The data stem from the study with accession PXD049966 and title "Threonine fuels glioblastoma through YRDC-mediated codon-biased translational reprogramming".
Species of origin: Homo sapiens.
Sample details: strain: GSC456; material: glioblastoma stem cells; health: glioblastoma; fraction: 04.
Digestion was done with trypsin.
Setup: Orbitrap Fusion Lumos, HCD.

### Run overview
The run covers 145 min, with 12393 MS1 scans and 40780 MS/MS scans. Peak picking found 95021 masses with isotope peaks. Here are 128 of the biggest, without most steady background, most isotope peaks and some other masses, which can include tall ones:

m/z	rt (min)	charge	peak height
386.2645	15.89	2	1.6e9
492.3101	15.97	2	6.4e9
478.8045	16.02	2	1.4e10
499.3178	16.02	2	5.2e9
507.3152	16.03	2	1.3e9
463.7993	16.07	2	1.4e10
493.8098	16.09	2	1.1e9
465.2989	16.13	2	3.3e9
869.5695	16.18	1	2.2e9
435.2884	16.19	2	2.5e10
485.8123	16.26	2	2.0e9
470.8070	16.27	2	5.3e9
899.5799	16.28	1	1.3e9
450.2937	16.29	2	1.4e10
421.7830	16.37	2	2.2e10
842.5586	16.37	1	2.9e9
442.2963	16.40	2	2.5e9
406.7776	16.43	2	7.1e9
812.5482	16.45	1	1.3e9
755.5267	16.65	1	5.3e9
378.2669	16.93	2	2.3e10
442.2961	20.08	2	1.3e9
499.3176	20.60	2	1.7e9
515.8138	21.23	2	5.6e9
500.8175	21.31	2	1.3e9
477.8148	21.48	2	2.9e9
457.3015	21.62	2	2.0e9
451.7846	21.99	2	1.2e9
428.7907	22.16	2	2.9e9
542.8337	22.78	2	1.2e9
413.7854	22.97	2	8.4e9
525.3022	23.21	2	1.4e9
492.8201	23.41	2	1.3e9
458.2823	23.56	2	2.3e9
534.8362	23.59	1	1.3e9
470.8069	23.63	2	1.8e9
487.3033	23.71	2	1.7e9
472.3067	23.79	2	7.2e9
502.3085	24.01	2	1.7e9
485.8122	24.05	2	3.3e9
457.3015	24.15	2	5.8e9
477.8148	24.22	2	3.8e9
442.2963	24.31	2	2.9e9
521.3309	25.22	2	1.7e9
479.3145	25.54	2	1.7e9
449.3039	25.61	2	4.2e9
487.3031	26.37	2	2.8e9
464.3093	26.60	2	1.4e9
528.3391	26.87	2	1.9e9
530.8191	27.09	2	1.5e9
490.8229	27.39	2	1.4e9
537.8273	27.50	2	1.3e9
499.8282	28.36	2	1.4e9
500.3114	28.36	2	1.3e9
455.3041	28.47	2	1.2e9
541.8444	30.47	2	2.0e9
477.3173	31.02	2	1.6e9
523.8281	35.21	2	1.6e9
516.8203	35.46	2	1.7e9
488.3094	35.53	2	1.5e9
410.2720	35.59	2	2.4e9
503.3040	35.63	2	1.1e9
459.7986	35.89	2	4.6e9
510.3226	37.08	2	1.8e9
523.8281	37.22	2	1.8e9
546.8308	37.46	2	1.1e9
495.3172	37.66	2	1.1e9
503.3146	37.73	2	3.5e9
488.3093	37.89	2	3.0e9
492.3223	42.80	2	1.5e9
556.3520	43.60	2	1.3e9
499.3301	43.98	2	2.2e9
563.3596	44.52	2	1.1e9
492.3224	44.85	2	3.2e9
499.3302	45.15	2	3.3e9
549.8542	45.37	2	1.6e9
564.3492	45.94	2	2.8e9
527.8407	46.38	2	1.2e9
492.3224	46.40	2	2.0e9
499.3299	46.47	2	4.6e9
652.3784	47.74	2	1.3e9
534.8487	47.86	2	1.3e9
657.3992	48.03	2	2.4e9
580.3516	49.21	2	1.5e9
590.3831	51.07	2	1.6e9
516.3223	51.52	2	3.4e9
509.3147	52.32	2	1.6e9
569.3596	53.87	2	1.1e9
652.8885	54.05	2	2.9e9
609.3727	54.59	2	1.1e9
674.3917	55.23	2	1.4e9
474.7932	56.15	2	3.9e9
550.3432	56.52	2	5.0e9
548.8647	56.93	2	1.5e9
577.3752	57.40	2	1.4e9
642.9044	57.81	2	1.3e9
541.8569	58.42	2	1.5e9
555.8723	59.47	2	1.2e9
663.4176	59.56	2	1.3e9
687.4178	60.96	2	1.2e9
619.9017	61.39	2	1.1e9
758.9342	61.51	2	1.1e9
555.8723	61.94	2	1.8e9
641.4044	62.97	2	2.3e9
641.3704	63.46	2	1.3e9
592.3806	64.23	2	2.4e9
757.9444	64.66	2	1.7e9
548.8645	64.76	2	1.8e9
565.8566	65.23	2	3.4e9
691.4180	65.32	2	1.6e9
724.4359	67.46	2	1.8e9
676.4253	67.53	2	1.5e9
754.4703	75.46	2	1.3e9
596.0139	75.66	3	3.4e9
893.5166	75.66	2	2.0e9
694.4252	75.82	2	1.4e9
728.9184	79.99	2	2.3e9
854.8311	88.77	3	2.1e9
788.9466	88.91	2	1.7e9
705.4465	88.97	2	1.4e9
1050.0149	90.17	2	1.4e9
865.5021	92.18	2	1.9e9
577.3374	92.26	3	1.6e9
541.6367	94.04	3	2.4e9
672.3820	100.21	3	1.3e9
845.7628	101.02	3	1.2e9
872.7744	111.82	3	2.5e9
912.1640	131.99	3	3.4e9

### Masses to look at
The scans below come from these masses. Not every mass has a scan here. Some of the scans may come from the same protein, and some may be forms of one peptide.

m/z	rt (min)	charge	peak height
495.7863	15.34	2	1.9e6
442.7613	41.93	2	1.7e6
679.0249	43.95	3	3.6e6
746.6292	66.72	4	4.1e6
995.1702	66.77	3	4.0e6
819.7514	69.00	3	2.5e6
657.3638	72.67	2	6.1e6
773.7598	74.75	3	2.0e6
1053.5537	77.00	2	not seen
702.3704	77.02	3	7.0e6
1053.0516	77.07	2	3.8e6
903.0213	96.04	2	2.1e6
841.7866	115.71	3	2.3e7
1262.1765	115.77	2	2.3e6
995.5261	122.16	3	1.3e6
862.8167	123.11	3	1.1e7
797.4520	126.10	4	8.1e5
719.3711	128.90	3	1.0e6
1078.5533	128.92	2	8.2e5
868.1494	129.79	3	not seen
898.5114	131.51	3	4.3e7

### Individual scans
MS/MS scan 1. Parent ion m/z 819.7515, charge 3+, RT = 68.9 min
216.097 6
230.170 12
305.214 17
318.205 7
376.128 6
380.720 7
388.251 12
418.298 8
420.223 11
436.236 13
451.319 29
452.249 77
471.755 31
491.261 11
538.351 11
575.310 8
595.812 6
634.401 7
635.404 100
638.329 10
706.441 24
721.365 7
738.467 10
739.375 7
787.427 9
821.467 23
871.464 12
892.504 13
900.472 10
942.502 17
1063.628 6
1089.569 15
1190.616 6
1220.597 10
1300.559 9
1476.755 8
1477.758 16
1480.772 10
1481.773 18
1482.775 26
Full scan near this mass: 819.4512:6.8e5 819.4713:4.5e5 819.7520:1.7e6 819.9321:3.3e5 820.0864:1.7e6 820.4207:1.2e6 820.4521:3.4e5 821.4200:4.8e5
Peak annotations:
y1+	451.32
y2+	538.35
y3+	635.40
y3++	318.21
y4+	706.44
y5+	821.47
y6+	892.50
b1+	452.25
b5+	871.46
b6+	942.50
b7+	1089.57
b8+	1190.62
internal NT	216.10
internal TC[Carbamidomethyl]N	376.13
internal PPPQ	420.22
internal PPPQA	491.26
internal PPPQAF	638.33
cleaved tag	305.21
Putative peptide: [TMTpro]-M[Oxidation]PPPQAFTC[Carbamidomethyl]NTADAPSK[TMTpro] - 0.99

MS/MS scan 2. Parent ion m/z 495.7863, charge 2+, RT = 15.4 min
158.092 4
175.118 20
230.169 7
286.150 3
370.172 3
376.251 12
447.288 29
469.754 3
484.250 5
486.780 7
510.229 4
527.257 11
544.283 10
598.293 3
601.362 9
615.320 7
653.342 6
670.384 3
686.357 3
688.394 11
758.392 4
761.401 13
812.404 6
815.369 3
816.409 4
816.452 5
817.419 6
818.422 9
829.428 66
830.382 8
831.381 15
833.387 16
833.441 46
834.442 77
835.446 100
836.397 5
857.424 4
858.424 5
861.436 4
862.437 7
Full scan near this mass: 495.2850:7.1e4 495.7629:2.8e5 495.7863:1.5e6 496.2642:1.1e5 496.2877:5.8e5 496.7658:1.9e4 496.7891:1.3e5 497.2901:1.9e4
Peak annotations:
y1+	175.12
y5+	544.28
y6+	615.32
b1+	376.25
b2+	447.29
b4+	601.36
b5+	688.39
b6+	816.45
y1-NH3+	158.09
y2-NH3+	286.15
y5-NH3+	527.26
y6-NH3+	598.29
b5-H2O+	670.38
precursor-H2O++	486.78
internal PGSQ	370.17
Putative peptide: [TMTpro]-AAPGSQR - 0.99

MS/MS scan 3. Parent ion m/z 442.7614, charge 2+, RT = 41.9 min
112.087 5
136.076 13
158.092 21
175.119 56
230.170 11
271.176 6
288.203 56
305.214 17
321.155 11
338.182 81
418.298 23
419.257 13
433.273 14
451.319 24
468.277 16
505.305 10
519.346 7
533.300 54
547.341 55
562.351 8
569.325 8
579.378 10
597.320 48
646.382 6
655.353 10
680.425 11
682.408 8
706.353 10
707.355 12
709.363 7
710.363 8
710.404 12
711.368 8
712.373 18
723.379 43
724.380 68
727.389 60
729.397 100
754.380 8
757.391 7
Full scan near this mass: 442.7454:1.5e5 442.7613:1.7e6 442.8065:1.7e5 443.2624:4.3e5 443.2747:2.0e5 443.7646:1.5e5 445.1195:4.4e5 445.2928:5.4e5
Peak annotations: nothing assigned
Putative peptide: no confident match

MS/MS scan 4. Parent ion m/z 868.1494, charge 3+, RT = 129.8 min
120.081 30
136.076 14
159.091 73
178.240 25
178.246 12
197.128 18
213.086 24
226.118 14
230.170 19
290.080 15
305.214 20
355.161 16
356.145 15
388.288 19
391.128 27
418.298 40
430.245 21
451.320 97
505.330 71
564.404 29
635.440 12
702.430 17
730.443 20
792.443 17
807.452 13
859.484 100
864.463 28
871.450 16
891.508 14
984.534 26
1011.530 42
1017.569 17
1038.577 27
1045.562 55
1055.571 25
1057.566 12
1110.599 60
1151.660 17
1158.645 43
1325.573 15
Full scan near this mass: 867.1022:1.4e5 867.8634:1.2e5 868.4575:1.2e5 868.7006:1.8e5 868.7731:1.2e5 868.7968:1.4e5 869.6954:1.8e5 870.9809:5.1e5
Peak annotations:
y1+	451.32
y2+	564.40
y3+	635.44
y6+	984.53
y7+	1055.57
b5+	864.46
b6+	1011.53
b7+	1110.60
Imm-F	120.08
cleaved tag	305.21
Putative peptide: [TMTpro]-ETETVFVPVIQAGM[Dioxidation]EALK[TMTpro] - 0.40

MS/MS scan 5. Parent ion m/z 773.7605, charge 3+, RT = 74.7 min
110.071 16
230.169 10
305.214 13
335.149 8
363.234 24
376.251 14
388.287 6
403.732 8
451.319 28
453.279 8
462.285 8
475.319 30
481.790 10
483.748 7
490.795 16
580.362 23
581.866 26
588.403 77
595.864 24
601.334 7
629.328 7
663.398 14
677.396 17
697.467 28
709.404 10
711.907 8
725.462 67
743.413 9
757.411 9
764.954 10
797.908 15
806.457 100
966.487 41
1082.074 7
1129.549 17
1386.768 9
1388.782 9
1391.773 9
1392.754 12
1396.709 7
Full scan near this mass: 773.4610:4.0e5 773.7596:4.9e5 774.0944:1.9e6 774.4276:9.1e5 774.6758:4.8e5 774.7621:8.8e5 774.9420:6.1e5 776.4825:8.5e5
Peak annotations:
y1+	451.32
y2+	580.36
y3+	709.40
y4+	806.46
y4++	403.73
y5+	966.49
y5++	483.75
y6+	1129.55
y9+	1396.71
y11++	797.91
b1+	376.25
b2+	475.32
b3+	588.40
b4+	725.46
b4++	363.23
b6++	462.29
b7++	490.80
b9++	595.86
b10++	677.40
b11++	757.41
b6-H2O++	453.28
b7-H2O++	481.79
a4+	697.47
internal PTGPLY	629.33
Imm-H	110.07
cleaved tag	305.21
Putative peptide: [TMTpro]-AVLHPTGPLYC[Carbamidomethyl]PEEK[TMTpro] - 0.99

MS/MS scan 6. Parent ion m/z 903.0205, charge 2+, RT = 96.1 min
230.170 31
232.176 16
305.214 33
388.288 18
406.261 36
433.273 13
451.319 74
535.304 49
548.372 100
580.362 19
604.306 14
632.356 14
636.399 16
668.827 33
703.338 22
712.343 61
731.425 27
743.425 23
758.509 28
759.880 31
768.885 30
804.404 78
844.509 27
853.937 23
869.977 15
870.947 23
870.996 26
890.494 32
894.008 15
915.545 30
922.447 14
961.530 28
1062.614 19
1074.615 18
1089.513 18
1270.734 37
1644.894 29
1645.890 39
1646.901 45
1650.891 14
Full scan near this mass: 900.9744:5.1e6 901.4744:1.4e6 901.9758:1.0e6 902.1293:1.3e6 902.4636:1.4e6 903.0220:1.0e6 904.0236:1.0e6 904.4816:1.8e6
Peak annotations:
y1+	451.32
y2+	580.36
y3+	743.43
y4+	890.49
y5+	961.53
y6+	1074.62
y8+	1270.73
b1+	406.26
b2+	535.30
b3+	632.36
b4+	731.43
b5+	844.51
b6+	915.55
b7+	1062.61
precursor-H2O++	894.01
cleaved tag	305.21
Putative peptide: [TMTpro]-TEPVIAFYEK[TMTpro] - 0.99

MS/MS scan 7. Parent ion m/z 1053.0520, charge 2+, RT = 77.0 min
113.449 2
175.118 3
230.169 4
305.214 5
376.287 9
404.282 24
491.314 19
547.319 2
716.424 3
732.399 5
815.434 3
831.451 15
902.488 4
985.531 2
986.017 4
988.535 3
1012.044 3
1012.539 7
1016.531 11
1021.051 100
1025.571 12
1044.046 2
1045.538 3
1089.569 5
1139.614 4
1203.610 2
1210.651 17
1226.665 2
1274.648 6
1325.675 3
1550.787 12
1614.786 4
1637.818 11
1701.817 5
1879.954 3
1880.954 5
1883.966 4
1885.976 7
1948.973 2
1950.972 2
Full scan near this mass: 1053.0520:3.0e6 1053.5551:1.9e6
Peak annotations:
y1+	175.12
y5+	547.32
y7+	732.40
y10+	1089.57
y11+	1203.61
y12+	1274.65
y15+	1614.79
y16+	1701.82
b1+	404.28
b2+	491.31
b4+	716.42
b5+	831.45
b6+	902.49
b7+	1016.53
b9+	1226.67
y8-CH4SO+	815.43
y10-CH4SO+	1025.57
y11-CH4SO+	1139.61
y12-CH4SO+	1210.65
y13-CH4SO+	1325.68
y15-CH4SO+	1550.79
y16-CH4SO+	1637.82
a1+	376.29
a7+	988.54
precursor-CH4SO++	1021.05
precursor-H2O++	1044.05
cleaved tag	305.21
Putative peptide: [TMTpro]-VSPQDANPLM[Oxidation]ANGTLTR - 0.99

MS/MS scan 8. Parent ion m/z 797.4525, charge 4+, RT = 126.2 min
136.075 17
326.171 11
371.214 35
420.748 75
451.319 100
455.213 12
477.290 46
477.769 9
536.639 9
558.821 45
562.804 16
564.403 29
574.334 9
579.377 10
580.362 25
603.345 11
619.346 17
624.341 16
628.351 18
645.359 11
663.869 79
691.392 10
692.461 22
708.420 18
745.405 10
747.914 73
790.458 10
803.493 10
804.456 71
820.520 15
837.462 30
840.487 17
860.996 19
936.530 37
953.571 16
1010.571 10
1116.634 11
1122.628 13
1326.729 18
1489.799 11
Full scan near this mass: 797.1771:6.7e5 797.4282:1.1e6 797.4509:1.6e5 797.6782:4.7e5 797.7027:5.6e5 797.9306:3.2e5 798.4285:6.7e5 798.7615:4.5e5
Peak annotations:
y1+	451.32
y2+	580.36
y3+	708.42
y4+	837.46
y5+	936.53
y7+	1122.63
b5+	840.49
b5++	420.75
b6++	477.77
b9++	628.35
b10+	1326.73
b10++	663.87
b12++	747.91
b13++	804.46
b14++	861.00
y3-NH3+	691.39
b8-H2O++	562.80
b9-H2O++	619.35
Putative peptide: [TMTpro]-AVDHINSTIAPALISSGLSVVEQEK[TMTpro] - 0.99
Probably co-isolated: [TMTpro]-HGLEVIYMIEPIDEYC[Carbamidomethyl]VQQLK[TMTpro]/4 at m/z 797.18, with y2+ 564.40, y3+ 692.46, y4+ 820.52, b6+ 953.57, b7+ 1116.63, b10+ 1489.80

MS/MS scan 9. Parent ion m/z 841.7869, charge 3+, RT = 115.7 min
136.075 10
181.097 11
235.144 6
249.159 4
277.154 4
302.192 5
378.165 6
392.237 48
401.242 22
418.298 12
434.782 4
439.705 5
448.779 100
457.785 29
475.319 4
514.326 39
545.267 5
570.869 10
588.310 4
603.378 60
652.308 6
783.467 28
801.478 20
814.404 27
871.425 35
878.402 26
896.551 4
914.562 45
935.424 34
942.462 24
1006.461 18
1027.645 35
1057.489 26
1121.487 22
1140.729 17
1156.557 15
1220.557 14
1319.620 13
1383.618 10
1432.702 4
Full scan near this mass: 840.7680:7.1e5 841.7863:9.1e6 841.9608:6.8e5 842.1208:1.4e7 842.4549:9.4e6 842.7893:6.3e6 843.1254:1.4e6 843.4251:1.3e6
Peak annotations:
y5+	652.31
y7+	878.40
y7++	439.71
y8+	935.42
y9+	1006.46
y10+	1121.49
y11+	1220.56
y12+	1383.62
b1+	418.30
b2+	475.32
b3+	603.38
b5+	801.48
b6+	914.56
b7+	1027.65
b8+	1140.73
y5-CH4SO+	588.31
y7-CH4SO+	814.40
y8-CH4SO+	871.43
y9-CH4SO+	942.46
y10-CH4SO+	1057.49
y11-CH4SO+	1156.56
y12-CH4SO+	1319.62
y13-CH4SO+	1432.70
b5-H2O+	783.47
b6-H2O+	896.55
internal LY-CO	249.16
internal LY	277.15
internal YVD	378.17
Imm-Y	136.08
Putative peptide: [TMTpro]-IGQPTLLLYVDAGPETM[Oxidation]TQR - 0.99

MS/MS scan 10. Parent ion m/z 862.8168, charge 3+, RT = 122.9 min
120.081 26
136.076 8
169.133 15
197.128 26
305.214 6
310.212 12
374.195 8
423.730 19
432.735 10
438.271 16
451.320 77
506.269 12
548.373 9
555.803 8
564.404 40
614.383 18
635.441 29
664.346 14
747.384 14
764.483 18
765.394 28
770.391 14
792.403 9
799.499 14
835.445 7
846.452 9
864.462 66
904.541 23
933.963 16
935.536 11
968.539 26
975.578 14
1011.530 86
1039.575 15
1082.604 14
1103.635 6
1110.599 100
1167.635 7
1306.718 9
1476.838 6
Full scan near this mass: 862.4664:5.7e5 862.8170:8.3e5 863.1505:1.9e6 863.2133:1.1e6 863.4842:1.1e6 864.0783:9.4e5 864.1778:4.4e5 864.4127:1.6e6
Peak annotations:
y1+	451.32
y2+	564.40
y3+	635.44
y4+	764.48
y6+	968.54
y7+	1039.58
y8+	1167.64
y11+	1476.84
b3+	664.35
b4+	765.39
b5+	864.46
b6+	1011.53
b7+	1110.60
b9+	1306.72
y6-CH4SO+	904.54
y7-CH4SO+	975.58
y8-CH4SO+	1103.64
b4-H2O+	747.38
b5-H2O+	846.45
a7+	1082.60
internal VP-CO	169.13
internal VP	197.13
internal PVI	310.21
internal PVIQ	438.27
Imm-F	120.08
cleaved tag	305.21
Putative peptide: [TMTpro]-ETETVFVPVIQAGM[Oxidation]EALK[TMTpro] - 0.99

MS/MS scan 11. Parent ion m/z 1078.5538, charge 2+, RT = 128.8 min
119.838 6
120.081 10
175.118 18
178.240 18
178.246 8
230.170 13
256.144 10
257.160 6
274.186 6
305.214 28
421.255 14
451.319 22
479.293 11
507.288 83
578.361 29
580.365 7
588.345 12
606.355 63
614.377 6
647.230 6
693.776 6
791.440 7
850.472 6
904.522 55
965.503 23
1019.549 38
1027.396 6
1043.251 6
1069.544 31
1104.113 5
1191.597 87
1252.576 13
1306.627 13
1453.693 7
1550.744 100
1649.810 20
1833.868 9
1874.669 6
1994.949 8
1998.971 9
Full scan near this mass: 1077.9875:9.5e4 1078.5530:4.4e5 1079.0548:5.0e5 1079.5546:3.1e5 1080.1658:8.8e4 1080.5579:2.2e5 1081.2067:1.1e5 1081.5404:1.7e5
Peak annotations:
y1+	175.12
y2+	274.19
y3+	421.26
y6+	791.44
y7+	904.52
y8+	1019.55
y10+	1191.60
y11+	1306.63
y12+	1453.69
y13+	1550.74
y14+	1649.81
b1+	507.29
b2+	606.36
b4+	850.47
b5+	965.50
b8+	1252.58
y2-NH3+	257.16
b2-H2O+	588.35
a1+	479.29
a2+	578.36
precursor-H2O++	1069.54
internal PFDGDD	647.23
Imm-F	120.08
cleaved tag	305.21
Putative peptide: [TMTpro]-W[Oxidation]VPFDGDDIQLEFVR - 0.90

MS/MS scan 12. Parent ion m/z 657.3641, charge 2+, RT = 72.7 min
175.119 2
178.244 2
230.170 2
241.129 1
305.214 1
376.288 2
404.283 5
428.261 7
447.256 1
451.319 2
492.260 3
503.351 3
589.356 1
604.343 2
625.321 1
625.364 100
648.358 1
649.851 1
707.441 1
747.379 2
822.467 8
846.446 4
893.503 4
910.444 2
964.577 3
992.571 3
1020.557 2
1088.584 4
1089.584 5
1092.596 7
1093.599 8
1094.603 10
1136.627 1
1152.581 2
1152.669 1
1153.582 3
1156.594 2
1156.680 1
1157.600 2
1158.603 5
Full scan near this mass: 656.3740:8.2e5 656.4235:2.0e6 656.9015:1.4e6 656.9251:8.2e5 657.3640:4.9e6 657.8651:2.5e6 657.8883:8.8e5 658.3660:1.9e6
Peak annotations:
y1+	175.12
y4+	492.26
y8+	910.44
b1+	404.28
b2+	503.35
b4+	707.44
b5+	822.47
b6+	893.50
b7+	992.57
y4-CH4SO+	428.26
y7-CH4SO+	747.38
y8-CH4SO+	846.45
a1+	376.29
a7+	964.58
precursor-CH4SO++	625.36
precursor-H2O++	648.36
cleaved tag	305.21
Putative peptide: [TMTpro]-VVGFDAVM[Oxidation]R - 0.99

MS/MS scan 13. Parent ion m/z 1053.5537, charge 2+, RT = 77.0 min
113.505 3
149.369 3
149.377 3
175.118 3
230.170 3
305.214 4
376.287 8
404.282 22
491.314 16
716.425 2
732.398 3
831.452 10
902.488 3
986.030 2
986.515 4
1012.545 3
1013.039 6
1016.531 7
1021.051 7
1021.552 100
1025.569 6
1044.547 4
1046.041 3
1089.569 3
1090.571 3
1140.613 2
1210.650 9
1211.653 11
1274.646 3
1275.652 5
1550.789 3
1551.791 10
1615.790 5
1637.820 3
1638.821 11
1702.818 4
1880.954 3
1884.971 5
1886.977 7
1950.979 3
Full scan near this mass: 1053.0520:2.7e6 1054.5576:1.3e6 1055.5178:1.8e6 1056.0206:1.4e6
Peak annotations:
y1+	175.12
y7+	732.40
y10+	1089.57
y12+	1274.65
b1+	404.28
b2+	491.31
b4+	716.43
b5+	831.45
b6+	902.49
b7+	1016.53
b13+	1615.79
y10-CH4SO+	1025.57
y12-CH4SO+	1210.65
y15-CH4SO+	1550.79
y16-CH4SO+	1637.82
a1+	376.29
precursor-CH4SO++	1021.05
cleaved tag	305.21
precursor-CH4SO++ M+1	1021.55
y10+ M+1	1090.57
y12-CH4SO+ M+1	1211.65
y12+ M+1	1275.65
y15-CH4SO+ M+1	1551.79
y16-CH4SO+ M+1	1638.82
Putative peptide: [TMTpro]-VSPQDANPLM[Oxidation]ANGTLTR as its M+1 isotope - 0.98

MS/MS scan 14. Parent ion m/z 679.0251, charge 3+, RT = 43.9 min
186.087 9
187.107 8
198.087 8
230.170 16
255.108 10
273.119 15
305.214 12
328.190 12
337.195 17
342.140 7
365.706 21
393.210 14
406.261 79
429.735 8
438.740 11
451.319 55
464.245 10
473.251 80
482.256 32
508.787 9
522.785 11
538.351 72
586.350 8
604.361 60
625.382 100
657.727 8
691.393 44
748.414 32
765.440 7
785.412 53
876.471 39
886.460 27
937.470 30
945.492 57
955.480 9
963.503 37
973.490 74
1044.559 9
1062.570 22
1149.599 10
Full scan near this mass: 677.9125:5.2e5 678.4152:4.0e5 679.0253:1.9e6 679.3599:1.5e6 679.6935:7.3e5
Peak annotations:
y1+	451.32
y2+	538.35
y3+	625.38
y4+	785.41
y4++	393.21
y5+	886.46
y6+	973.49
b1+	406.26
b3+	604.36
b4+	691.39
b5+	748.41
b6+	876.47
b7+	963.50
b8+	1062.57
b9+	1149.60
y6-H2O+	955.48
b3-H2O+	586.35
b7-H2O+	945.49
b8-H2O+	1044.56
internal GQ	186.09
internal SV	187.11
internal SGQ-H2O	255.11
internal SGQ	273.12
cleaved tag	305.21
Putative peptide: [TMTpro]-TPTSGQSVSTC[Carbamidomethyl]SSK[TMTpro] - 0.99

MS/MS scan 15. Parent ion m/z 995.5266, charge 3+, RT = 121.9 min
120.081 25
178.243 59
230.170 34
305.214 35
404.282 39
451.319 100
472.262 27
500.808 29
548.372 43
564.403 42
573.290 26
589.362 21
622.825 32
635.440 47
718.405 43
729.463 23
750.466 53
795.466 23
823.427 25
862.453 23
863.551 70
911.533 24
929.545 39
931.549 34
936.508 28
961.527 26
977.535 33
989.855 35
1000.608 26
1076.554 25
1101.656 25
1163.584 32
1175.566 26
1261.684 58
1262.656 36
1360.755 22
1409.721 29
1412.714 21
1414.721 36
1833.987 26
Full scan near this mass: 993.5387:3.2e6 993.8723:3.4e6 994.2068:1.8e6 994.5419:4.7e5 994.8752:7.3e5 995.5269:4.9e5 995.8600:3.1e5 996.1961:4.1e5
Peak annotations:
y1+	451.32
y2+	564.40
y3+	635.44
y4+	750.47
y5+	863.55
y6+	1000.61
y6++	500.81
y7+	1101.66
y8+	1261.68
y9+	1360.76
b1+	404.28
b3+	589.36
b4+	718.41
b6+	862.45
b7+	961.53
b8+	1076.55
b9+	1163.58
b10+	1262.66
b11+	1409.72
b19++	1175.57
precursor-NH3+++	989.86
Imm-F	120.08
cleaved tag	305.21
Putative peptide: [TMTpro]-VNAEGSVDSVFSQVC[Carbamidomethyl]THLDALK[TMTpro] - 0.99

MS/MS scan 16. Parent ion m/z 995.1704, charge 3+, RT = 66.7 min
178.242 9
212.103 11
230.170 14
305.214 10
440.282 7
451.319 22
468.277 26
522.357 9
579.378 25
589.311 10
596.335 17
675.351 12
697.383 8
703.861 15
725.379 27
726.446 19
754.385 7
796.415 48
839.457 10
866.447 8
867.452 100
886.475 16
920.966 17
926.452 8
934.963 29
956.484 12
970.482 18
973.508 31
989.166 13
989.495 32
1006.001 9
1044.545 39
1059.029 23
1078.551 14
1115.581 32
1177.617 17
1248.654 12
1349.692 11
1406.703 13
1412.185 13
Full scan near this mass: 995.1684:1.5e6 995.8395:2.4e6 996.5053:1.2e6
Peak annotations:
y1+	451.32
y2+	522.36
y3+	579.38
y4+	726.45
y5+	886.48
y6+	973.51
y7+	1044.55
y8+	1115.58
y10+	1349.69
y10++	675.35
y11+	1406.70
y11++	703.86
y12++	754.39
y18++	1059.03
b1+	468.28
b2+	596.34
b3+	725.38
b4+	796.42
b5+	867.45
b7+	1078.55
b8+	1177.62
b9+	1248.65
b15++	934.96
b16++	970.48
b17++	1006.00
y6-NH3+	956.48
b15-NH3++	926.45
a1+	440.28
a3+	697.38
a5+	839.46
precursor-H2O+++	989.17
precursor-NH3+++	989.50
internal PN	212.10
cleaved tag	305.21
Putative peptide: [TMTpro]-YQEAAPNVANNTGPHAASC[Carbamidomethyl]FGAK[TMTpro] - 0.99

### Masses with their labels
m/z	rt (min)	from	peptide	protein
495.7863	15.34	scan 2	[TMTpro]-AAPGSQR	DDOST (or a close relative)
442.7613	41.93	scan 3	no label	-
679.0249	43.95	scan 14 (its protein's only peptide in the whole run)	[TMTpro]-TPTSGQSVSTC[Carbamidomethyl]SSK[TMTpro]	C18orf21 (rests on one peptide)
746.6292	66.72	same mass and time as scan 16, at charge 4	[TMTpro]-YQEAAPNVANNTGPHAASC[Carbamidomethyl]FGAK[TMTpro]	CTNND1
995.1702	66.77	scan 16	[TMTpro]-YQEAAPNVANNTGPHAASC[Carbamidomethyl]FGAK[TMTpro]	CTNND1
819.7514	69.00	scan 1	[TMTpro]-M[Oxidation]PPPQAFTC[Carbamidomethyl]NTADAPSK[TMTpro]	RHOT1
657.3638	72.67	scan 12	[TMTpro]-VVGFDAVM[Oxidation]R	SEC24C
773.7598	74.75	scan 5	[TMTpro]-AVLHPTGPLYC[Carbamidomethyl]PEEK[TMTpro]	RHOT1
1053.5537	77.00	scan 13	[TMTpro]-VSPQDANPLM[Oxidation]ANGTLTR as its M+1 isotope	CTNND1
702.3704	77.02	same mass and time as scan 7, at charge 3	[TMTpro]-VSPQDANPLM[Oxidation]ANGTLTR	CTNND1
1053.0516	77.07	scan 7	[TMTpro]-VSPQDANPLM[Oxidation]ANGTLTR	CTNND1
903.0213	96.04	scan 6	[TMTpro]-TEPVIAFYEK[TMTpro]	AK1
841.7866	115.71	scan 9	[TMTpro]-IGQPTLLLYVDAGPETM[Oxidation]TQR	AK1
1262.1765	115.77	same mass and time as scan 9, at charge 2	[TMTpro]-IGQPTLLLYVDAGPETM[Oxidation]TQR	AK1
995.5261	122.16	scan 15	[TMTpro]-VNAEGSVDSVFSQVC[Carbamidomethyl]THLDALK[TMTpro]	AK1
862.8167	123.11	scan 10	[TMTpro]-ETETVFVPVIQAGM[Oxidation]EALK[TMTpro]	SEC24C
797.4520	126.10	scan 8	[TMTpro]-AVDHINSTIAPALISSGLSVVEQEK[TMTpro]	ENO2
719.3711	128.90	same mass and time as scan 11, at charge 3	[TMTpro]-W[Oxidation]VPFDGDDIQLEFVR	DDOST
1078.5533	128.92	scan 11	[TMTpro]-W[Oxidation]VPFDGDDIQLEFVR	DDOST
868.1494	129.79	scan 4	[TMTpro]-ETETVFVPVIQAGM[Dioxidation]EALK[TMTpro] (only a guess)	SEC24C, if the peptide is right
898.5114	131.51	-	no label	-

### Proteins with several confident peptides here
- Scans 1 and 5: 2 peptides of Mitochondrial Rho GTPase 1 (RHOT1, Q8IXI2). These scans cover residues 165-179 and 551-567 of its 618 residues.
- Scans 2 and 11: 2 peptides of Dolichyl-diphosphooligosaccharide--protein glycosyltransferase 48 kDa subunit (DDOST, P39656). These scans cover residues 276-282 and 345-359 of its 456 residues. 1 of the peptides could also come from a close relative.
- Scans 6, 9 and 15: 3 peptides of Adenylate kinase isoenzyme 1 (AK1, P00568). These scans cover residues 109-128, 157-166 and 173-194 of its 194 residues.
- Scans 7, 13 and 16: 2 peptides of Catenin delta-1 (CTNND1, O60716). These scans cover residues 46-62 and 600-622 of its 968 residues.
- Scans 10 and 12: 2 peptides of Protein transport protein Sec24C (SEC24C, P53992). These scans cover residues 614-631 and 746-754 of its 1094 residues. Scan 4 may belong here too.